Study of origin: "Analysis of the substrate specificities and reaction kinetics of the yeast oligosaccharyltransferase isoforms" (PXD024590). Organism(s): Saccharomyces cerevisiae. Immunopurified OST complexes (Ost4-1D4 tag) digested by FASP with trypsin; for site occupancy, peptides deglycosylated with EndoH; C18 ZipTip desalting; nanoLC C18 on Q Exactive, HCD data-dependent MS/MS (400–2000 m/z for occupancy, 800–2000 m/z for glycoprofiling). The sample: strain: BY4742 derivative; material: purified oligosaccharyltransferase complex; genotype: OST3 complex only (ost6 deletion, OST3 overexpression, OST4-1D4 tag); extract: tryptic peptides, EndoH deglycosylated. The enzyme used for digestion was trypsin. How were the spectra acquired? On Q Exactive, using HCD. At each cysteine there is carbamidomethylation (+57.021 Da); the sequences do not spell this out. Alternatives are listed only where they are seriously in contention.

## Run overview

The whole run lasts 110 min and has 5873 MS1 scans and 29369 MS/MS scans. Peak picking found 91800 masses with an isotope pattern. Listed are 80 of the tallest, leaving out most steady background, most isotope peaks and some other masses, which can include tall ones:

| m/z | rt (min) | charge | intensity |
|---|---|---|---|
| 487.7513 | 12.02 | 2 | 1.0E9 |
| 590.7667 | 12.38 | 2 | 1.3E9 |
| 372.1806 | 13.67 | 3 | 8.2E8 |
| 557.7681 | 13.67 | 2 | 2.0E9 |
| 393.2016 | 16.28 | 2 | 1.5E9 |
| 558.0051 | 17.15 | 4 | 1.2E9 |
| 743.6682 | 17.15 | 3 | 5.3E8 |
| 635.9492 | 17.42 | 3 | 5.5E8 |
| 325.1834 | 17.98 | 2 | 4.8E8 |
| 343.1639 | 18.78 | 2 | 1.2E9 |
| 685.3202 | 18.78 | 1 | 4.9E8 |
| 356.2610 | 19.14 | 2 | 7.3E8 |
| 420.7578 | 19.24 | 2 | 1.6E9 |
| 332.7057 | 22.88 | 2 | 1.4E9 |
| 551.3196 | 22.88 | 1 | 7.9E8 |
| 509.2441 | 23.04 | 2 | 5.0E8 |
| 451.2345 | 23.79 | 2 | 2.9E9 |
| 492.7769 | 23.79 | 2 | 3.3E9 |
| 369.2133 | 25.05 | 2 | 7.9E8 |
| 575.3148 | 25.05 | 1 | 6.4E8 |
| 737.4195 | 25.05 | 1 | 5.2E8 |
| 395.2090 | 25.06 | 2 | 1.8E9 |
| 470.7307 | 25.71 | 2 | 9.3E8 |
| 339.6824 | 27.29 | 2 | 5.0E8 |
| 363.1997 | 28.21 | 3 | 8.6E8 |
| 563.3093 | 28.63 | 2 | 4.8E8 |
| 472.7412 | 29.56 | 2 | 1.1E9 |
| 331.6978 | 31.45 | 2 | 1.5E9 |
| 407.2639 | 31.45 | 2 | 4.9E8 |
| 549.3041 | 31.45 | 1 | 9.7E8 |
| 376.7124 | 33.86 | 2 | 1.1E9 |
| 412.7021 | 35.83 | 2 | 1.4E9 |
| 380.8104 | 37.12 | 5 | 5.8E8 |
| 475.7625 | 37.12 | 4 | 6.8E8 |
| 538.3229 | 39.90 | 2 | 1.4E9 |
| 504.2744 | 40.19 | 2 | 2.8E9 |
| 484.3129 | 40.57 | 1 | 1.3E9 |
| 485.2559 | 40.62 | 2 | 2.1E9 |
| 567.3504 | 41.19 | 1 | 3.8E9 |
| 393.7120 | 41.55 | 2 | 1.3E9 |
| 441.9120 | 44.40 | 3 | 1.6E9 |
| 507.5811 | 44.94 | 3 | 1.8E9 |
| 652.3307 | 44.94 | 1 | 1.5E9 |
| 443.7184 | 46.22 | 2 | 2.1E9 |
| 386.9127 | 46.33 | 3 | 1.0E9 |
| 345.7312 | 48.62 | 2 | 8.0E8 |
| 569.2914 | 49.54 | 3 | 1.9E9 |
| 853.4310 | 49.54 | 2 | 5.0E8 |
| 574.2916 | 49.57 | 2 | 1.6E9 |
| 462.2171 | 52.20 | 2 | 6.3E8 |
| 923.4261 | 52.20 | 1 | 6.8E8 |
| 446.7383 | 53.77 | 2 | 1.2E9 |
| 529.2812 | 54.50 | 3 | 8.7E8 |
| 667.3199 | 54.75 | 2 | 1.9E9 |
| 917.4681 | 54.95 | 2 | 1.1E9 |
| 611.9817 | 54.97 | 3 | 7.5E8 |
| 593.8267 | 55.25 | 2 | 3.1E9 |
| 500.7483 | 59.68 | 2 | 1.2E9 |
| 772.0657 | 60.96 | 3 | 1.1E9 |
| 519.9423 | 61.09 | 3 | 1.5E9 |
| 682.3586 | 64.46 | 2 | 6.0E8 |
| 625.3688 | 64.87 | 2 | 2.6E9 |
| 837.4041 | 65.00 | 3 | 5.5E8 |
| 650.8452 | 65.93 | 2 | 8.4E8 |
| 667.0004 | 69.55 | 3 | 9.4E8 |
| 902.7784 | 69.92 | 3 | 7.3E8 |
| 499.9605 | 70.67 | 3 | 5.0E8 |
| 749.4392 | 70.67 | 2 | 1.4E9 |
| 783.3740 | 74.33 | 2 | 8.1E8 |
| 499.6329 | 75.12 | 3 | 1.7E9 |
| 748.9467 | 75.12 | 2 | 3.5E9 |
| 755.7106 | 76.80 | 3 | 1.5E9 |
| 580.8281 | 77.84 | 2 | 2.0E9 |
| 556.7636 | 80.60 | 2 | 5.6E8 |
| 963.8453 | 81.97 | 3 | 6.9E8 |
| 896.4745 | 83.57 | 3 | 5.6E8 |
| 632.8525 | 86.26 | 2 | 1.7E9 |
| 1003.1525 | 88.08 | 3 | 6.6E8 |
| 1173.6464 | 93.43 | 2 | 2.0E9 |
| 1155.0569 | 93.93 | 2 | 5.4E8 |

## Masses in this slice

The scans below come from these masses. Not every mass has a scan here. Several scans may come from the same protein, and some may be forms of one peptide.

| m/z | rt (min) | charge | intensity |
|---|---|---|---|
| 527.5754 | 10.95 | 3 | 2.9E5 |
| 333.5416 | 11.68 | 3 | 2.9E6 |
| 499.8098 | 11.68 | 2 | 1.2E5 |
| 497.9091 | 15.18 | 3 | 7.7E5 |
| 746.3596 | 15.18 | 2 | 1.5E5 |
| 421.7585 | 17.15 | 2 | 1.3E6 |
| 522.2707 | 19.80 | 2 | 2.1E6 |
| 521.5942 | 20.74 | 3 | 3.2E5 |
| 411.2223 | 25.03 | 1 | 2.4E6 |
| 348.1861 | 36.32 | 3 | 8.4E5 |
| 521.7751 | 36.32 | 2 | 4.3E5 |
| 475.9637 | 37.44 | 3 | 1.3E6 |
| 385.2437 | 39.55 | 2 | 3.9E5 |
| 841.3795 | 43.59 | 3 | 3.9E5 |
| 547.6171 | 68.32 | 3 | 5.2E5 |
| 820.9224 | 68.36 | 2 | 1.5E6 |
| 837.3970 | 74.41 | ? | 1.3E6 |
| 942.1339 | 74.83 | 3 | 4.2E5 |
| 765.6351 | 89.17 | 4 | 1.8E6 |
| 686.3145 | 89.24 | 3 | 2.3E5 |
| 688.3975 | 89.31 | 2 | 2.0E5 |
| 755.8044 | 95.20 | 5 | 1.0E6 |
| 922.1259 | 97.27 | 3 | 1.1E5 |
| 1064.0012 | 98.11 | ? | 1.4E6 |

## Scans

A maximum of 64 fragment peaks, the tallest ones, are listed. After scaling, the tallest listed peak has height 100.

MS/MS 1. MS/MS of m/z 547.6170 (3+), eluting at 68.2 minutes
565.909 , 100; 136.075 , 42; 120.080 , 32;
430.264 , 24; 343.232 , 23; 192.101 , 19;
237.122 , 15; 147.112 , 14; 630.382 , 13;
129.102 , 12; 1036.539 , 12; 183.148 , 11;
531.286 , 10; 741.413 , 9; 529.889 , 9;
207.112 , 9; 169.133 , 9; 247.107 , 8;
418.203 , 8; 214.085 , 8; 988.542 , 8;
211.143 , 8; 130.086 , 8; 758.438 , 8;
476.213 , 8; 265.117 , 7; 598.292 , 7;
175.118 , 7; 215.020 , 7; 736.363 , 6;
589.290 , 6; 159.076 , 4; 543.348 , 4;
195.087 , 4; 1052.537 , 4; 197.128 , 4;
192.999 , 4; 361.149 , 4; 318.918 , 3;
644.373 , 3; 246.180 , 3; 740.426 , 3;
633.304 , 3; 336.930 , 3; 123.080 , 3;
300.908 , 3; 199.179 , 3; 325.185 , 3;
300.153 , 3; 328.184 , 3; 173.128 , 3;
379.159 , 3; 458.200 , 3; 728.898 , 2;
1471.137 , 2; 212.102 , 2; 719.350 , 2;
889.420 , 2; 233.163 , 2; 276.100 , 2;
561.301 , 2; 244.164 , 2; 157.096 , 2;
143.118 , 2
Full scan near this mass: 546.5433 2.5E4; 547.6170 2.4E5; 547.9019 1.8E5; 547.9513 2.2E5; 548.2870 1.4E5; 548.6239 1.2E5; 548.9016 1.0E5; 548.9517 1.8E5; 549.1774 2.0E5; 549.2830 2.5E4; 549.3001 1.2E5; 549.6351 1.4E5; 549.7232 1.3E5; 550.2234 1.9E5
Annotated peaks: 120.08 imm F | 129.10 y1-H2O | 130.09 y1-NH3 | 136.08 imm Y | 147.11 y1 | 169.13 int. PV-CO | 183.15 int. PL-CO | 197.13 int. PV | 211.14 int. PL | 212.10 int. NP | 237.12 a2 | 246.18 y2 | 247.11 b2-H2O | 265.12 b2 | 276.10 int. M(+15.99)Q | 325.19 int. NPL | 343.23 y3 | 361.15 b3-H2O | 379.16 b3 | 430.26 y4 | 458.20 b4-H2O | 476.21 b4 | 543.35 y5 | 561.30 a5 | 589.29 b5 | 630.38 y6 | 633.30 int. PLFM(+15.99)Q | 736.36 b6 | 740.43 y7-H2O | 741.41 y7-NH3 | 758.44 y7 | 988.54 y9-CH4SO | 1052.54 y9
Peptide matches: {"YTNPLFM(+15.99)QSISPVK": 0.99}
Source protein: SRP-independent targeting protein 3 (PHO88, P38264)

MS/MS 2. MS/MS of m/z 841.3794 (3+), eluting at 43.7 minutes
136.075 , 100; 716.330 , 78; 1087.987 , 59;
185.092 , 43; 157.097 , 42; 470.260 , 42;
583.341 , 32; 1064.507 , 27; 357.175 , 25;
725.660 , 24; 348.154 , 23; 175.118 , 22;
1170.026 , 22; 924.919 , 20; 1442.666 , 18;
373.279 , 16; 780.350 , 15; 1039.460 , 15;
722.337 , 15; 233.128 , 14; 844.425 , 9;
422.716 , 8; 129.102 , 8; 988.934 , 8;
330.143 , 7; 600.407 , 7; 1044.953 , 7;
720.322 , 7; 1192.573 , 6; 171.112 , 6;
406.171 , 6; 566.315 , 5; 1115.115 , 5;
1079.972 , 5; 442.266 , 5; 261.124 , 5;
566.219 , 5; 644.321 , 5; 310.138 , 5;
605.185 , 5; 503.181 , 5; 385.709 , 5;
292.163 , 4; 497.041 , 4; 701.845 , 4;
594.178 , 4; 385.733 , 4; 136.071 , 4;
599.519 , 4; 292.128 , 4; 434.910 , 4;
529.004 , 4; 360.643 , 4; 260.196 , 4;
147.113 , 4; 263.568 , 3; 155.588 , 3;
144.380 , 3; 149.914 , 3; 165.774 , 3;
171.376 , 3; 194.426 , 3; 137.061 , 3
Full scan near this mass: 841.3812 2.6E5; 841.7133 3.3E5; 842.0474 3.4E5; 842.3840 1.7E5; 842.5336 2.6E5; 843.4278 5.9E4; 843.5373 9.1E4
Annotated peaks: 136.08 imm Y | 137.06 y2-NH3++ | 157.10 a2 | 175.12 y1 | 185.09 b2 | 233.13 int. PY-CO | 261.12 int. PY | 292.13 int. YQ | 292.16 int. YK | 310.14 y5++ | 330.14 b3-H2O | 348.15 b3 | 406.17 int. NYQ | 422.72 y7++ | 716.33 y6 | 725.66 y18+++ | 844.43 y7 | 988.93 y16++ | 1039.46 y17++ | 1064.51 y9 | 1087.99 y18++ | 1192.57 y10 | 1442.67 y12
Peptide matches: {"SPYPTENYQSYQGYKPNQSDR": 0.99}
Source protein: [PSI+] induction protein 2 (PIN2, Q12057)

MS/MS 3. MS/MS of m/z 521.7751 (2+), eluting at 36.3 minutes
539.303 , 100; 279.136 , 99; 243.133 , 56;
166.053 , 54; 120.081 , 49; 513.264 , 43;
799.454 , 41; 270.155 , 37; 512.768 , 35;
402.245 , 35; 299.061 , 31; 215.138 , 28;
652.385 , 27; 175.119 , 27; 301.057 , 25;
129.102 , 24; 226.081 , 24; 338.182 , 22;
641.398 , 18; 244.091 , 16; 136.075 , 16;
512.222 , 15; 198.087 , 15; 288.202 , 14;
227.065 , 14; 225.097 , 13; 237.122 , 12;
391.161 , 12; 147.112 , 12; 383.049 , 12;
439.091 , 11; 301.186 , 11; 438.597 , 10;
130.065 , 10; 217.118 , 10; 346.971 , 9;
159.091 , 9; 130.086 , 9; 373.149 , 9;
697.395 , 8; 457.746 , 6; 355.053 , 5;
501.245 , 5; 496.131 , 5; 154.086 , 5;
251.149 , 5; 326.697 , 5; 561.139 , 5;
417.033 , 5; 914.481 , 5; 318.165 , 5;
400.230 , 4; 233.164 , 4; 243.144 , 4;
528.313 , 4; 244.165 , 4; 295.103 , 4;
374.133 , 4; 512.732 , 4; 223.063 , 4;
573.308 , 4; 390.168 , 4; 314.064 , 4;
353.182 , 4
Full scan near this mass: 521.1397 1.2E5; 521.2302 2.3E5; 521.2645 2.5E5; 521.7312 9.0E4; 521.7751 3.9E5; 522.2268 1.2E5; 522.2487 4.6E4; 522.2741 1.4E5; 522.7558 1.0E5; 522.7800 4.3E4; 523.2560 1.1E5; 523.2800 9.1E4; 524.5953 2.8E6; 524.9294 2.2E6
Annotated peaks: 120.08 imm F | 175.12 y1 | 226.08 b2-H2O | 227.07 b2-NH3 | 244.09 b2 | 251.15 int. IH | 270.16 y4++ | 288.20 y2 | 326.70 y5++ | 373.15 b3-H2O | 374.13 b3-NH3 | 391.16 b3 | 400.23 y6++ | 402.25 y3 | 457.75 y7++ | 512.77 p-H2O++ | 513.26 p-NH3++ | 539.30 y4 | 652.39 y5 | 799.45 y6 | 914.48 y7
Peptide matches: {"QDFIHNLR": 0.99}
Source protein: [NU+] prion formation protein 1 (NEW1, Q08972)

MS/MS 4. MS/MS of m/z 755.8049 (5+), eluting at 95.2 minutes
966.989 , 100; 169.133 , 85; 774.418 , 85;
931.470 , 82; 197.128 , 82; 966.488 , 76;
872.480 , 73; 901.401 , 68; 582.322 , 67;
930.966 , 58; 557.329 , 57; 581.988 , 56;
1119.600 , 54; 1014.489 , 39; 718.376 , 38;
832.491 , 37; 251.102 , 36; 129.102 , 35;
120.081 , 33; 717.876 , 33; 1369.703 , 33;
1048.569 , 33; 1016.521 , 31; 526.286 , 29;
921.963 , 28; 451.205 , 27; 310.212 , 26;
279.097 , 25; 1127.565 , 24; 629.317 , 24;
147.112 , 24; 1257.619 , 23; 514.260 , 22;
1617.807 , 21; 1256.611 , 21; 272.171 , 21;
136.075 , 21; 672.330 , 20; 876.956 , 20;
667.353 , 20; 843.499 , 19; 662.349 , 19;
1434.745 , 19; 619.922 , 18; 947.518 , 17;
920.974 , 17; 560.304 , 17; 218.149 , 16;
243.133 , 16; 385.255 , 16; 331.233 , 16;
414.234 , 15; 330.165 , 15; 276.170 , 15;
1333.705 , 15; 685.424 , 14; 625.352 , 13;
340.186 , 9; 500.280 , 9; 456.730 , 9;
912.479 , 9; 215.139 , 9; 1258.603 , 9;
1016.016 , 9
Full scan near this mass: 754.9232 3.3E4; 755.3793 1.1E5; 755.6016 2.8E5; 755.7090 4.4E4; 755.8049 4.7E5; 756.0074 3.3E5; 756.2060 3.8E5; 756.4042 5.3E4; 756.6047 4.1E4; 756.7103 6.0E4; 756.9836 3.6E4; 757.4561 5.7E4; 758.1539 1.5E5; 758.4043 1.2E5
Annotated peaks: 120.08 imm F | 129.10 y1-H2O | 147.11 y1 | 169.13 int. VP-CO | 197.13 int. VP | 215.14 int. LT | 218.15 y2 | 243.13 int. LE | 276.17 int. FK | 310.21 int. PVL | 330.17 int. LTD | 331.23 y3 | 340.19 int. PEL | 414.23 int. KDAV | 451.21 b8++ | 514.26 b4 | 526.29 int. PVLTD | 557.33 y5 | 560.30 y10++ | 581.99 y16+++ | 582.32 y16+++ 13C | 625.35 int. PVLTDV | 667.35 y12++ | 672.33 b6 | 685.42 y6 | 717.88 y13++ | 718.38 y13++ 13C | 774.42 y14++ | 832.49 y7 | 872.48 y16++ | 901.40 b8 | 921.96 b16-H2O++ | 930.97 b16++ | 931.47 b16++ 13C | 947.52 y8 | 966.49 b17++ | 966.99 b17++ 13C | 1014.49 b9 | 1016.02 b18++ | 1016.52 b18++ 13C | 1048.57 y9 | 1119.60 y10 | 1127.57 b10 | 1256.61 b11 | 1257.62 b11 13C | 1333.71 y12 | 1369.70 b12 | 1434.75 y13 | 1617.81 b14
Peptide matches: {"IREDSANDLLELTFKDAVPVLTDVATDFKPELAK with an M+1 precursor": 0.99}
Source protein: [NU+] prion formation protein 1 (NEW1, Q08972)

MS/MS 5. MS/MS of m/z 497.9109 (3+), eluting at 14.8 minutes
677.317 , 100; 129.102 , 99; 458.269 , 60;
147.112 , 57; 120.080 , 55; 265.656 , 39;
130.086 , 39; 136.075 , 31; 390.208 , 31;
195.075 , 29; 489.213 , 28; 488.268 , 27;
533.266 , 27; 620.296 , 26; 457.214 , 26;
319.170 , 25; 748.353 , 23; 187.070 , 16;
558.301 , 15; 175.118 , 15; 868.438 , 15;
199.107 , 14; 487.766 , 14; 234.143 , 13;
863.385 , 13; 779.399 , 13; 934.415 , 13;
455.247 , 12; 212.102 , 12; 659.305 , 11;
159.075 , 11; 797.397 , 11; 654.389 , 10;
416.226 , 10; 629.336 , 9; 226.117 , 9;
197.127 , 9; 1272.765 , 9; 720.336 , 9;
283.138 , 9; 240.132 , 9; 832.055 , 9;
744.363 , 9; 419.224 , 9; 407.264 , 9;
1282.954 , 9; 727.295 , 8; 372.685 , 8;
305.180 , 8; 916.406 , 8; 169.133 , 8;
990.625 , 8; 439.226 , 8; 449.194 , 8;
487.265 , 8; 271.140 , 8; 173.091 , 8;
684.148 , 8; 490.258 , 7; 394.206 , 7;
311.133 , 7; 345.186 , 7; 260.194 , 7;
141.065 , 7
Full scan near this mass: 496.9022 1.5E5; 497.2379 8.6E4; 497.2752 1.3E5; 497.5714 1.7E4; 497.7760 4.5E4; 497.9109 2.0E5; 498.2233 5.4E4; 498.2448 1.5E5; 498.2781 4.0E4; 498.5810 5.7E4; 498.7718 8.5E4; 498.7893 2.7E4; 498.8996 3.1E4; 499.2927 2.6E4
Annotated peaks: 120.08 imm F | 129.10 y1-H2O | 130.09 y1-NH3 | 141.07 int. AS-H2O | 147.11 y1 | 159.08 int. AS | 187.07 int. AD | 212.10 int. NP | 234.14 y2 | 240.13 int. PAA | 271.14 b5-NH3++ | 283.14 int. NPA | 305.18 y3 | 372.69 b7++ | 390.21 b3 | 419.22 y4 | 487.27 b4 | 533.27 y5 | 558.30 b5 | 620.30 y6 | 629.34 b6 | 659.31 y7-H2O | 677.32 y7 | 744.36 b7 | 748.35 y8 | 797.40 b8-H2O | 863.39 y9 | 916.41 y10-H2O | 934.42 y10
Peptide matches: {"FKNPAADAGSNNASK": 0.99}
Source protein: [NU+] prion formation protein 1 (NEW1, Q08972)

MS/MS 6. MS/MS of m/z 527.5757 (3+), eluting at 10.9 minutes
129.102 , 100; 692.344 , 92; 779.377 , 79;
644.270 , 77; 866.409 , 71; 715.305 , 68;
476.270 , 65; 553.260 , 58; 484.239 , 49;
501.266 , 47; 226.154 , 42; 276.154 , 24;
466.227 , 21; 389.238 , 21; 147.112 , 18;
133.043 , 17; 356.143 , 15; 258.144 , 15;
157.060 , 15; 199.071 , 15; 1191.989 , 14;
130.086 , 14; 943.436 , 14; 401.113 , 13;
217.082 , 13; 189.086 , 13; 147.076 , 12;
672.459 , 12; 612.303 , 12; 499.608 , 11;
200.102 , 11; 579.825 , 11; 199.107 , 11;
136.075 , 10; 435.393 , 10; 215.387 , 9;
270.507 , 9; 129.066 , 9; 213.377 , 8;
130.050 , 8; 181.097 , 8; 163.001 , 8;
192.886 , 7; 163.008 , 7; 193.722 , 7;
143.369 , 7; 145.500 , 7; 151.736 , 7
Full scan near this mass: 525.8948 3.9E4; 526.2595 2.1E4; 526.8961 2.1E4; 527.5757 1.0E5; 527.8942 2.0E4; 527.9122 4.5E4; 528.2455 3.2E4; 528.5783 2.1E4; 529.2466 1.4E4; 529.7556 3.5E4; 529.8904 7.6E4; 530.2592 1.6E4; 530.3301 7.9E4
Annotated peaks: 129.10 y1-H2O | 130.09 y1-NH3 | 133.04 imm C(cam) | 147.11 y1 | 189.09 int. SE-CO | 199.07 int. SE-H2O | 217.08 int. SE | 226.15 b2 | 258.14 y2-H2O | 276.15 y2 | 356.14 int. PEE | 389.24 y3 | 466.23 b4-H2O | 476.27 y4 | 484.24 b4 | 644.27 b5 | 692.34 y6 | 715.31 b6 | 779.38 y7 | 866.41 y8
Peptide matches: {"KPEECASSSESIEK": 0.99}
Source protein: RNA-binding suppressor of PAS kinase protein 1 (RBS1, Q05672)

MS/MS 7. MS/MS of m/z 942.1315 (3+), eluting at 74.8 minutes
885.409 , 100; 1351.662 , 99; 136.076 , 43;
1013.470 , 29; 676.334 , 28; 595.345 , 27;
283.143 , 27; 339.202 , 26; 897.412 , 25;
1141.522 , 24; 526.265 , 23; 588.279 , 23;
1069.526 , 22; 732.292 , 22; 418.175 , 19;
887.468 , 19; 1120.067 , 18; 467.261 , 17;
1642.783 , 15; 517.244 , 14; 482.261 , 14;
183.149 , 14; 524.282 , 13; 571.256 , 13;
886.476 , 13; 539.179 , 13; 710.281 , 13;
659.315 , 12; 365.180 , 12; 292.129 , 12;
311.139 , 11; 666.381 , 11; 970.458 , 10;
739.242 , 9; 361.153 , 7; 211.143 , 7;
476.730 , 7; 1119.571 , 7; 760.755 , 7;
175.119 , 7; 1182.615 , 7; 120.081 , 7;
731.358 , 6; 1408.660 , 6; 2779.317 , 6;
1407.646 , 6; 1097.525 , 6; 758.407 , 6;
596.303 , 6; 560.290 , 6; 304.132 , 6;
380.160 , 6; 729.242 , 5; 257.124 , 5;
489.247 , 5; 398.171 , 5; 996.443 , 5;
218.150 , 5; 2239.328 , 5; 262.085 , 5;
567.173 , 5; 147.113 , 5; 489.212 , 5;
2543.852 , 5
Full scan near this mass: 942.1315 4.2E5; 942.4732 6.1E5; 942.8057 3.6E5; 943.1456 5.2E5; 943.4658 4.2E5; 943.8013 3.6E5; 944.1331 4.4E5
Annotated peaks: 136.08 imm Y | 175.12 y1 | 183.15 int. PI-CO | 211.14 int. PI | 257.12 int. QQ | 262.09 int. NM(+15.99) | 292.13 int. YQ | 304.13 int. M(+15.99)GV | 339.20 int. QPI | 361.15 b3 | 398.17 int. AYY | 418.18 b4 | 467.26 int. QPIQ | 482.26 int. PPSTV | 489.25 a5 | 517.24 b5 | 524.28 b6-CH4SO | 588.28 b6 | 595.35 int. PPSTVI | 659.32 y5 | 676.33 y11++ | 731.36 y12-H2O++ | 885.41 y7 | 970.46 b10 | 996.44 y8-NH3 | 1013.47 y8 | 1069.53 b11 | 1141.52 y9 | 1182.62 b12 | 1351.66 y11 | 1642.78 y13
Peptide matches: {"VNM(+15.99)GVAPPSTVIYQPIQQPESAYYR": 0.90}
Source protein: [PSI+] induction protein 2 (PIN2, Q12057)

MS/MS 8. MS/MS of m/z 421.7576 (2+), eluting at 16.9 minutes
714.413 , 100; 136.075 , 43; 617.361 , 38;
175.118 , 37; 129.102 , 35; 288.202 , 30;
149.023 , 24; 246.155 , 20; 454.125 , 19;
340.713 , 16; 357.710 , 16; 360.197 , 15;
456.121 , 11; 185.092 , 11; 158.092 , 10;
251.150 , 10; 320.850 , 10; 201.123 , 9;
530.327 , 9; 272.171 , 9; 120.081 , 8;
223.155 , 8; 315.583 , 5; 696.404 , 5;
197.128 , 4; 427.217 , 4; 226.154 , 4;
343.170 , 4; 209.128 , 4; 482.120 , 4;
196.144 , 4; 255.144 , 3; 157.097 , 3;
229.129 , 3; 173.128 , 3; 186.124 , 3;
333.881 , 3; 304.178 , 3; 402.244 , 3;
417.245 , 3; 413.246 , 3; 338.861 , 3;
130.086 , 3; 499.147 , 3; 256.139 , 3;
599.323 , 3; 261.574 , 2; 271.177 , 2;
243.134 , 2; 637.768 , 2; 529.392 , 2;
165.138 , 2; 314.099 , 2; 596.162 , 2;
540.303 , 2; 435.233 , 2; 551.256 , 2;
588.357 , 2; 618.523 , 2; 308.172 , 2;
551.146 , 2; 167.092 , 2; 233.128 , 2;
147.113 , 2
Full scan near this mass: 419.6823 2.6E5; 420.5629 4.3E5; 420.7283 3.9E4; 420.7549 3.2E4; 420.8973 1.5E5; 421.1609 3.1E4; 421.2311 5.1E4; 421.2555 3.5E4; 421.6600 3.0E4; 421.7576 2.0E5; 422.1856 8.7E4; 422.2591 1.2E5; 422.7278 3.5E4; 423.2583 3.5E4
Annotated peaks: 157.10 int. PS-CO | 158.09 y1-NH3 | 173.13 int. SI-CO | 175.12 y1 | 185.09 int. PS | 201.12 int. SI | 209.13 b2-NH3 | 226.15 b2 | 243.13 int. IE | 271.18 y2-NH3 | 288.20 y2 | 357.71 y6++ | 413.25 p-NH3++ | 417.25 y3 | 427.22 int. PSIE | 530.33 y4 | 540.30 int. PSIEL | 617.36 y5 | 696.40 y6-H2O | 714.41 y6
Peptide matches: {"KPSIELR": 0.99}
Source protein: V-type proton ATPase subunit f (YPR170W-B, P0C5R9)

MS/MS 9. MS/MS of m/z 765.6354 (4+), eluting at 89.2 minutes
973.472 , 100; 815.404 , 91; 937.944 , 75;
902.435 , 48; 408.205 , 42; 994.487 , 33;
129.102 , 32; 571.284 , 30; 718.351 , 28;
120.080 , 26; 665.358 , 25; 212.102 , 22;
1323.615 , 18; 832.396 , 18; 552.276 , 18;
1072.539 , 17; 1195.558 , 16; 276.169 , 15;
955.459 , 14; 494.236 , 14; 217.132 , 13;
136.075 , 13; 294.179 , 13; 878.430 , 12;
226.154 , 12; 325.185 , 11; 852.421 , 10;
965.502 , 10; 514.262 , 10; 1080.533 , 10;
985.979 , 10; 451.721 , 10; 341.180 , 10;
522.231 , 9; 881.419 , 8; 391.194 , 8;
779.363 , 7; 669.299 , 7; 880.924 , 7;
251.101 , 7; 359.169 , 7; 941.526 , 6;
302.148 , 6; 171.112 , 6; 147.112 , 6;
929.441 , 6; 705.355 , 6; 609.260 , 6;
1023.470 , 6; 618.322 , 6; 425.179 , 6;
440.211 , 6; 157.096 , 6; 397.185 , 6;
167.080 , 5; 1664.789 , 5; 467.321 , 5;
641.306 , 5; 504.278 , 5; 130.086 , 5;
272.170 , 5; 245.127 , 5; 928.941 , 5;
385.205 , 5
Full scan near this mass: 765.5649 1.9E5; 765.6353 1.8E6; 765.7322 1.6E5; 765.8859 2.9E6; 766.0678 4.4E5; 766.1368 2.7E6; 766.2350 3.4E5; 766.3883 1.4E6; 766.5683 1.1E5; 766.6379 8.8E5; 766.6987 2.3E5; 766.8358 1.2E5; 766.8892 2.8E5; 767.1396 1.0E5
Annotated peaks: 120.08 imm F | 129.10 y1-H2O | 130.09 y1-NH3 | 136.08 imm Y | 147.11 y1 | 171.11 int. VA | 212.10 int. PN | 217.13 int. PF-CO | 226.15 int. PK | 245.13 int. PF | 276.17 b2 | 294.18 y2 | 302.15 int. PFG | 325.19 int. PNL | 341.18 int. PKD | 359.17 int. PFGG | 391.19 b3 | 408.21 y7++ | 425.18 int. FGGY | 440.21 y3-NH3 | 451.72 y8++ | 504.28 b4 | 514.26 y4 | 522.23 int. PFGGY | 552.28 int. PKDPN | 571.28 y5 | 618.32 b5 | 665.36 int. PKDPNL | 669.30 int. PFGGYF | 705.36 b6 | 718.35 y6 | 815.40 y7 | 832.40 b14++ | 852.42 b7 | 880.92 b15++ | 881.42 b15++ 13C | 902.44 y8 | 928.94 b16-H2O++ | 929.44 b16-H2O++ 13C | 937.94 b16++ | 955.46 y9-H2O | 965.50 b8 | 973.47 y9 | 985.98 b17-NH3++ | 994.49 b17++ | 1072.54 y10 | 1080.53 b9 | 1195.56 b10 | 1323.62 b11
Peptide matches: {"FKDLNSFLDDQPKDPNLVASPFGGYFK": 0.99}
Source protein: [NU+] prion formation protein 1 (NEW1, Q08972)

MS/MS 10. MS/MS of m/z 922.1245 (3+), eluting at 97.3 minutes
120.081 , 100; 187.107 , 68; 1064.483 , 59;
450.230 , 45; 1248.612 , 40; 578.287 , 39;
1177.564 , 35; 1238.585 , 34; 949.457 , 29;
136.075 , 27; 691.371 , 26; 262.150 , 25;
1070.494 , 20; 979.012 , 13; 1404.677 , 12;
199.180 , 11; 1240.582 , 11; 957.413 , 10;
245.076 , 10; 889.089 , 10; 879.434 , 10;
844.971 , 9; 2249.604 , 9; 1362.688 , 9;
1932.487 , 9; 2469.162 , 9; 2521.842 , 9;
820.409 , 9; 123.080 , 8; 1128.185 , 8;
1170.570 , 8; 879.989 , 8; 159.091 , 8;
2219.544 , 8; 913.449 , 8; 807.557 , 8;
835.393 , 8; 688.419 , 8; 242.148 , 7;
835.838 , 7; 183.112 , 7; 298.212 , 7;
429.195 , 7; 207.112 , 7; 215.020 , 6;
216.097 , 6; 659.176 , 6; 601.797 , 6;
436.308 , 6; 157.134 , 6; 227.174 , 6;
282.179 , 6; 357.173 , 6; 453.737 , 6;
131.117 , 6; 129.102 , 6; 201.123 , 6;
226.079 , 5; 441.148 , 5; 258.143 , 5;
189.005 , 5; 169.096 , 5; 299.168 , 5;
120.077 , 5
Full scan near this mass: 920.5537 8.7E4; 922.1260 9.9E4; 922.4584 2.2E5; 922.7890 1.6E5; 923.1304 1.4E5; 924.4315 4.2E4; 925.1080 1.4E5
Annotated peaks: 120.08 imm F | 169.10 int. VS-H2O | 187.11 int. VS | 216.10 int. QS | 242.15 b2 | 245.08 int. DE | 262.15 y2 | 298.21 int. IAL | 299.17 b3 | 429.20 int. ALDE | 450.23 y4 | 578.29 y5 | 691.37 y6 | 820.41 y7 | 949.46 y8 | 957.41 b9 | 1064.48 y9 | 1070.49 b10 | 1177.56 y10 | 1238.59 b12-H2O | 1248.61 y11
Peptide matches: {"LQGEEGDLDLVSFIALDEELQSTSR": 0.99}
Source protein: [NU+] prion formation protein 1 (NEW1, Q08972)

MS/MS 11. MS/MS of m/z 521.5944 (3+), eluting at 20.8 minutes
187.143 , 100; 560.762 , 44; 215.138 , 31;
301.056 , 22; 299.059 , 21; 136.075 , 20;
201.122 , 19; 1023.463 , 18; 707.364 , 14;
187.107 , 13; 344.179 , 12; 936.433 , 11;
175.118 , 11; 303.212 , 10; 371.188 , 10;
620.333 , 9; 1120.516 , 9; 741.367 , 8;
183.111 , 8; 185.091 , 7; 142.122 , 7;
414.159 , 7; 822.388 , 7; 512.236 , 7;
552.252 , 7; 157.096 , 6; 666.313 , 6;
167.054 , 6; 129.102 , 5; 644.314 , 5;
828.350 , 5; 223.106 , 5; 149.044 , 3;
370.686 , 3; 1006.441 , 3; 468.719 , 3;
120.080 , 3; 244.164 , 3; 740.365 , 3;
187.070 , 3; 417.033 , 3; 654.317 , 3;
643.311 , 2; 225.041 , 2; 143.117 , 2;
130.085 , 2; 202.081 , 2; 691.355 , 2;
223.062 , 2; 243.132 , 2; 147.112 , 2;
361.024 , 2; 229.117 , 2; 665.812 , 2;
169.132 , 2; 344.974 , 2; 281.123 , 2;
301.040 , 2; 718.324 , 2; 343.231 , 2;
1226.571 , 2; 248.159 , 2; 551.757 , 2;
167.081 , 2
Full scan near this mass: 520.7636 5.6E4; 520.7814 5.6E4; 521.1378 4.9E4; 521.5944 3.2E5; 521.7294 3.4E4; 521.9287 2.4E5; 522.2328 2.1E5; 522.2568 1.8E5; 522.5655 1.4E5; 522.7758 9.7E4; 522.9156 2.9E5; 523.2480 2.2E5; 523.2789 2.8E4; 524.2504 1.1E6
Annotated peaks: 157.10 int. PS-CO | 167.08 int. PS-H2O | 175.12 y1 | 185.09 int. PS | 187.14 a2 | 201.12 int. EV-CO | 202.08 int. SN | 215.14 b2 | 229.12 int. EV | 243.13 int. IE | 303.21 y2 | 344.18 b3 | 414.16 int. PSND | 468.72 y8++ | 512.24 y9++ | 551.76 y10-H2O++ | 552.25 y10-NH3++ | 560.76 y10++ | 620.33 y5 | 665.81 y12-H2O++ | 707.36 y6 | 741.37 b7 | 822.39 y7 | 936.43 y8 | 1006.44 y9-NH3 | 1023.46 y9 | 1120.52 y10
Peptide matches: {"TIEVPSNDSSTEKR": 0.99}
Source protein: GTP-binding protein YPT10 (YPT10, P38146)

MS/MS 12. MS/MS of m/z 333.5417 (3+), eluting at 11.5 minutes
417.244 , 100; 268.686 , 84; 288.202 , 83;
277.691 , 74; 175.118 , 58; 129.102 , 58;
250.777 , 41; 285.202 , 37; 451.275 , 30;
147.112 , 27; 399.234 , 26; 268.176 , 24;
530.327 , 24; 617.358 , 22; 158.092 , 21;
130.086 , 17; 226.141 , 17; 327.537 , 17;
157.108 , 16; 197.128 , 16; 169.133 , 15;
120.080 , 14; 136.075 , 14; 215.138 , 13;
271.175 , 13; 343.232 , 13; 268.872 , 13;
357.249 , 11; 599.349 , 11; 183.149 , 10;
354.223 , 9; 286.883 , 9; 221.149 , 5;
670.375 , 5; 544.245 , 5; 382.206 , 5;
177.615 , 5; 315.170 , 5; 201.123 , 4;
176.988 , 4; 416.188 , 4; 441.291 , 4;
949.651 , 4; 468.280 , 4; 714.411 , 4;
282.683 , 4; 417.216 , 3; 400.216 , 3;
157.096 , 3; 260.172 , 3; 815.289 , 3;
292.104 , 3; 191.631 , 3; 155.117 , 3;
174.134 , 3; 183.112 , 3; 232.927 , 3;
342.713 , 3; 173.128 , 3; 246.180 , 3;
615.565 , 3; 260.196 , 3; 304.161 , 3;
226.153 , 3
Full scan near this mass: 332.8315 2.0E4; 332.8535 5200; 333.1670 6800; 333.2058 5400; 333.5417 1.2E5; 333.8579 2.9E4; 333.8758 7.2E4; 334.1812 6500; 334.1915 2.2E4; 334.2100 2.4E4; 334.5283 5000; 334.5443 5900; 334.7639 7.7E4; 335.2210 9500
Relative to scan 8, this peptide measures about 156.10 Da heavier. Shared peaks include that scan's y1, y2, y3, y4, y5 and y6.
Annotated peaks: 157.11 y1-H2O | 158.09 y1-NH3 | 173.13 int. SI-CO | 175.12 y1 | 183.11 int. SI-H2O | 191.63 b3++ | 201.12 int. SI | 226.14 b4-H2O++ | 226.15 int. KP | 268.18 b2-NH3 | 271.18 y2-NH3 | 282.68 b5-H2O++ | 285.20 b2 | 288.20 y2 | 327.54 p-H2O+++ | 399.23 y3-H2O | 400.22 y3-NH3 | 417.24 y3 | 451.28 b4-H2O | 530.33 y4 | 599.35 y5-H2O | 617.36 y5 | 714.41 y6
Peptide matches: {"RKPSIELR": 0.99}
Source protein: V-type proton ATPase subunit f (YPR170W-B, P0C5R9)

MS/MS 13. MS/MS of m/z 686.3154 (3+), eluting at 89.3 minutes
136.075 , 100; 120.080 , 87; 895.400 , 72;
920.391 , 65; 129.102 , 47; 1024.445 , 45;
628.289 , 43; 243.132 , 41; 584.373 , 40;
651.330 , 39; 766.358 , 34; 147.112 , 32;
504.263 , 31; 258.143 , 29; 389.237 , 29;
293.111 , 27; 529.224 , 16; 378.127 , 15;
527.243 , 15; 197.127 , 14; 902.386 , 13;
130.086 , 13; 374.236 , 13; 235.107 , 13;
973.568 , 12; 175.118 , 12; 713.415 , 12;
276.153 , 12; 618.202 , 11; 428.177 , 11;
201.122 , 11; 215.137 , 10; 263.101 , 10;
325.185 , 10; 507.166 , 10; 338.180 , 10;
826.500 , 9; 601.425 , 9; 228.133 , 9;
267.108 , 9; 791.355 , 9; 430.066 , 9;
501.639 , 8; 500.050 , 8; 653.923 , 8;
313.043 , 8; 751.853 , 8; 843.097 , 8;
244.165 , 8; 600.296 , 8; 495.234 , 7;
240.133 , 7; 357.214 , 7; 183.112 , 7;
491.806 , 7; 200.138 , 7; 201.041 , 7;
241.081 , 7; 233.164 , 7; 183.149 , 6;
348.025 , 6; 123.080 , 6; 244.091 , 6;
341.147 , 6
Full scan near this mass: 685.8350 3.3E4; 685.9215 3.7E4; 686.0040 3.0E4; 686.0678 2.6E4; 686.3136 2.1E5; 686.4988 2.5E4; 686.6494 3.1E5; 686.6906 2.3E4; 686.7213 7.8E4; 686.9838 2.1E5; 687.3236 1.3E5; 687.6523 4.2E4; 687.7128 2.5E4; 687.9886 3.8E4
Annotated peaks: 120.08 imm F | 129.10 y1-H2O | 130.09 y1-NH3 | 136.08 imm Y | 147.11 y1 | 215.14 int. EL-CO | 235.11 int. DF-CO | 243.13 int. EL | 244.09 int. NE | 258.14 a3 | 263.10 int. DF | 276.15 y2 | 293.11 int. YE | 378.13 int. DFD | 389.24 y3 | 428.18 int. PSNE | 504.26 y4 | 507.17 int. EDFD | 527.24 int. PSNEV | 529.22 b5 | 600.30 a6 | 628.29 b6 | 651.33 y5 | 766.36 y6 | 791.36 b7 | 895.40 y7 | 902.39 b8-H2O | 920.39 b8 | 1024.45 y8
Peptide matches: {"TPSNEVYELEEDFDLEK": 0.99}
Source protein: [PSI+] induction protein 2 (PIN2, Q12057)

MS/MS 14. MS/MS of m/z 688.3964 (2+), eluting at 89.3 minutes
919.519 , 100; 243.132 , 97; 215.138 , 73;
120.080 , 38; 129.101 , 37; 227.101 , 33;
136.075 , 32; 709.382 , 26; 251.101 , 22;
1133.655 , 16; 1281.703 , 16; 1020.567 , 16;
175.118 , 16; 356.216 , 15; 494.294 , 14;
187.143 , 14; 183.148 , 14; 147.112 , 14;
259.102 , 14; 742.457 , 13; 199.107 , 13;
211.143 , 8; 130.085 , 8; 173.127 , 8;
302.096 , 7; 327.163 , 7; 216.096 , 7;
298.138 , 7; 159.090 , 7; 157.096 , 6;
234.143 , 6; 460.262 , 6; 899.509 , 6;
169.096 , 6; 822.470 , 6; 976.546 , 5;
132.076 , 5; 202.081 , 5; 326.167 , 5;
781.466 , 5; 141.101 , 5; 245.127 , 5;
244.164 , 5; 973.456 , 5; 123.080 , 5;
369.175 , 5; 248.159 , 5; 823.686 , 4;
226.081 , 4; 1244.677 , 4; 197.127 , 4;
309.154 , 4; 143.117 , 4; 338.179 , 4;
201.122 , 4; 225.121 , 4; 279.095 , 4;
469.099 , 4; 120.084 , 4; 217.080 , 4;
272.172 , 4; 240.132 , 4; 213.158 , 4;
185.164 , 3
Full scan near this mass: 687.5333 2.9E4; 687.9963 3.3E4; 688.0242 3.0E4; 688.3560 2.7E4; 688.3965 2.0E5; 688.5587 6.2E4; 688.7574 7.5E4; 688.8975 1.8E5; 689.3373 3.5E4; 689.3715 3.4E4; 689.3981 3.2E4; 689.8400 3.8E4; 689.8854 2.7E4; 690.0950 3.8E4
Annotated peaks: 120.08 imm F | 129.10 y1-H2O | 130.09 y1-NH3 | 147.11 y1 | 173.13 int. IS-CO | 183.15 int. PI-CO | 199.11 int. TP | 201.12 int. IS | 211.14 int. PI | 215.14 a2 | 216.10 int. SQ | 225.12 b2-H2O | 234.14 y2 | 243.13 b2 | 356.22 b3 | 460.26 y8++ | 494.29 y4 | 709.38 y6 | 822.47 y7 | 919.52 y8 | 1020.57 y9 | 1133.66 y10 | 1244.68 y11-H2O
Peptide matches: {"LELTPISQFLSK": 0.99}
Source protein: [NU+] prion formation protein 1 (NEW1, Q08972)

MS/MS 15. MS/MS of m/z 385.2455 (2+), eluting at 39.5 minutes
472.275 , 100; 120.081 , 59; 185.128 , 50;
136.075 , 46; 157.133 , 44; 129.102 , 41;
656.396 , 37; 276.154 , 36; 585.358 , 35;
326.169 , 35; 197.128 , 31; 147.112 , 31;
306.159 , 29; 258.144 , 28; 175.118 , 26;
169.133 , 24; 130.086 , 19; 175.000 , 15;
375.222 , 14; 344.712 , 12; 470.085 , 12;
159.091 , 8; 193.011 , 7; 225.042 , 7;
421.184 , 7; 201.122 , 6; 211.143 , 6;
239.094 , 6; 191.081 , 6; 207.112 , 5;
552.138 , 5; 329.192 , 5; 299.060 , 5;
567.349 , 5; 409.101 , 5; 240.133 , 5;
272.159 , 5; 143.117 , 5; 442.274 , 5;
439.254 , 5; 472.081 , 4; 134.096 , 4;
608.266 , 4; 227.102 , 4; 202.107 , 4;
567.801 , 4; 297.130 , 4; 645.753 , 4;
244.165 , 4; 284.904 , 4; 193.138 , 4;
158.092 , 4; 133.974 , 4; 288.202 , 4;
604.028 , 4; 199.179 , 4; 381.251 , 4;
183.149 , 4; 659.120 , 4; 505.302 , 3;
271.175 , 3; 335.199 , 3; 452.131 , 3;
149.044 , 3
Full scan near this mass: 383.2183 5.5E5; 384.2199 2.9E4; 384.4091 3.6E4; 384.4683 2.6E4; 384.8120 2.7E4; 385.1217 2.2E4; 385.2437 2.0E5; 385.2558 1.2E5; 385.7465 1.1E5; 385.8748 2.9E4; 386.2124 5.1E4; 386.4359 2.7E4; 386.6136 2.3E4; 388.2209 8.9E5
Annotated peaks: 129.10 y1-H2O | 130.09 y1-NH3 | 147.11 y1 | 157.13 a2 | 169.13 int. PV-CO | 183.15 int. LP-CO | 185.13 b2 | 197.13 int. PV | 211.14 int. LP | 258.14 y2-H2O | 276.15 y2 | 326.17 int. PVE | 375.22 y3 | 381.25 int. ALPV | 439.25 int. LPVE | 472.28 y4 | 567.35 y5-H2O | 585.36 y5 | 656.40 y6
Peptide matches: {"IALPVEK": 0.99}
Source protein: Carboxypeptidase S (CPS1, P27614)

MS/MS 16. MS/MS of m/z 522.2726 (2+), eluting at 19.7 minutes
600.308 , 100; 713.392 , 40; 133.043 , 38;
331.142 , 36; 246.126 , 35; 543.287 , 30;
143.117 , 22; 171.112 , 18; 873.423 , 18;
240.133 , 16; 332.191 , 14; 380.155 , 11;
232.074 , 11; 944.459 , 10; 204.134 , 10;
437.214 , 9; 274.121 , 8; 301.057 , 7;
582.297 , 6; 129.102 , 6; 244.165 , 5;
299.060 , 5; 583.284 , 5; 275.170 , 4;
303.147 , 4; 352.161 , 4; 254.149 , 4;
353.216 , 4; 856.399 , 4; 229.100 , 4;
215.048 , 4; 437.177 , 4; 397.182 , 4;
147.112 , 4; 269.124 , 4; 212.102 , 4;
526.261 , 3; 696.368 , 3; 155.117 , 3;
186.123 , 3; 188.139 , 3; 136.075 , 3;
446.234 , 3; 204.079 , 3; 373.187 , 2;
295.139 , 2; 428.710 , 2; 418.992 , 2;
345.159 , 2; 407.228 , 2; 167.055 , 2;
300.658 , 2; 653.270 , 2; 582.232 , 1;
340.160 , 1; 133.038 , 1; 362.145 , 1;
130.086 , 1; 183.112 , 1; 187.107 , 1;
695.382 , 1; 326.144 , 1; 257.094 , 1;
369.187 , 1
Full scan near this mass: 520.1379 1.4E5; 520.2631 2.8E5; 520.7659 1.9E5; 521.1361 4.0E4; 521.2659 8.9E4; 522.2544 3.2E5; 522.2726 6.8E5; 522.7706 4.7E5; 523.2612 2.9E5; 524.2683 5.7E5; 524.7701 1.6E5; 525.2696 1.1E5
Annotated peaks: 129.10 y1-H2O | 130.09 y1-NH3 | 133.04 imm C(cam) | 143.12 a2 | 147.11 y1 | 171.11 b2 | 186.12 y2-H2O | 187.11 y2-NH3 | 204.08 int. AC-CO | 204.13 y2 | 212.10 int. PN | 232.07 int. AC | 246.13 int. CL-CO | 269.12 int. GPN | 274.12 int. CL | 275.17 y3 | 300.66 y7++ | 303.15 a3 | 326.14 int. GPNG | 331.14 b3 | 332.19 y4 | 340.16 int. PNGA | 345.16 int. ACL | 397.18 int. PNGAG | 437.21 y9++ | 446.23 y5 | 526.26 y6-NH3 | 543.29 y6 | 583.28 y7-NH3 | 600.31 y7 | 696.37 y8-NH3 | 713.39 y8 | 856.40 y9-NH3 | 873.42 y9 | 944.46 y10
Peptide matches: {"VACLGPNGAGK": 0.90}
Source protein: [NU+] prion formation protein 1 (NEW1, Q08972)

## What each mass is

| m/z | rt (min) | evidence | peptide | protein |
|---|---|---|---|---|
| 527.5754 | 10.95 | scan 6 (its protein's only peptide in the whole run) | KPEECASSSESIEK | RBS1 (rests on one peptide) |
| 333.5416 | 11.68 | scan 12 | RKPSIELR | YPR170W-B |
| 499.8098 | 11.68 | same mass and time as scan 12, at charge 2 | RKPSIELR | YPR170W-B |
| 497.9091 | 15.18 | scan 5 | FKNPAADAGSNNASK | NEW1 |
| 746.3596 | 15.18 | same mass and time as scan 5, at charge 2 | FKNPAADAGSNNASK | NEW1 |
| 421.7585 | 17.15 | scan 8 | KPSIELR | YPR170W-B |
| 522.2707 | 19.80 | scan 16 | VACLGPNGAGK | NEW1 |
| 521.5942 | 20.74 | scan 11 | TIEVPSNDSSTEKR | YPT10 |
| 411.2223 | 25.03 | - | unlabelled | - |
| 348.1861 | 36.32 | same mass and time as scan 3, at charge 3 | QDFIHNLR | NEW1 |
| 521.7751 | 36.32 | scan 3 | QDFIHNLR | NEW1 |
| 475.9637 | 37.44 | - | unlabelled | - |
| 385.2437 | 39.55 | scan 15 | IALPVEK | CPS1 |
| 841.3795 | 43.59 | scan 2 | SPYPTENYQSYQGYKPNQSDR | PIN2 |
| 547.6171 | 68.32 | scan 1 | YTNPLFM(+15.99)QSISPVK | PHO88 |
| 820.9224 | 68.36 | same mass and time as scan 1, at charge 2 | YTNPLFM(+15.99)QSISPVK | PHO88 |
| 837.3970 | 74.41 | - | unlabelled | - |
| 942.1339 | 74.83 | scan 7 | VNM(+15.99)GVAPPSTVIYQPIQQPESAYYR | PIN2 |
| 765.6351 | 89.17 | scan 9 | FKDLNSFLDDQPKDPNLVASPFGGYFK | NEW1 |
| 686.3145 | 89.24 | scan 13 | TPSNEVYELEEDFDLEK | PIN2 |
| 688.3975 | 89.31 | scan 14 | LELTPISQFLSK | NEW1 |
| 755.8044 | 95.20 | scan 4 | IREDSANDLLELTFKDAVPVLTDVATDFKPELAK with an M+1 precursor | NEW1 |
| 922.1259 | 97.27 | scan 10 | LQGEEGDLDLVSFIALDEELQSTSR | NEW1 |
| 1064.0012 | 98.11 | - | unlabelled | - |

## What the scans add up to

- Scans 2, 7 and 13: 3 peptides of [PSI+] induction protein 2 (PIN2, Q12057). These scans cover residues 103-127, 141-157 and 260-280 of its 282 residues.
- Scans 3, 4, 5, 9, 10, 14 and 16: 7 peptides of [NU+] prion formation protein 1 (NEW1, Q08972). These scans cover residues 6-45, 136-147, 294-327, 547-554, 640-664 and 842-852 of its 1196 residues.
- Scans 8 and 12: 2 peptides of V-type proton ATPase subunit f (YPR170W-B, P0C5R9). These scans cover residues 78-85 of its 85 residues.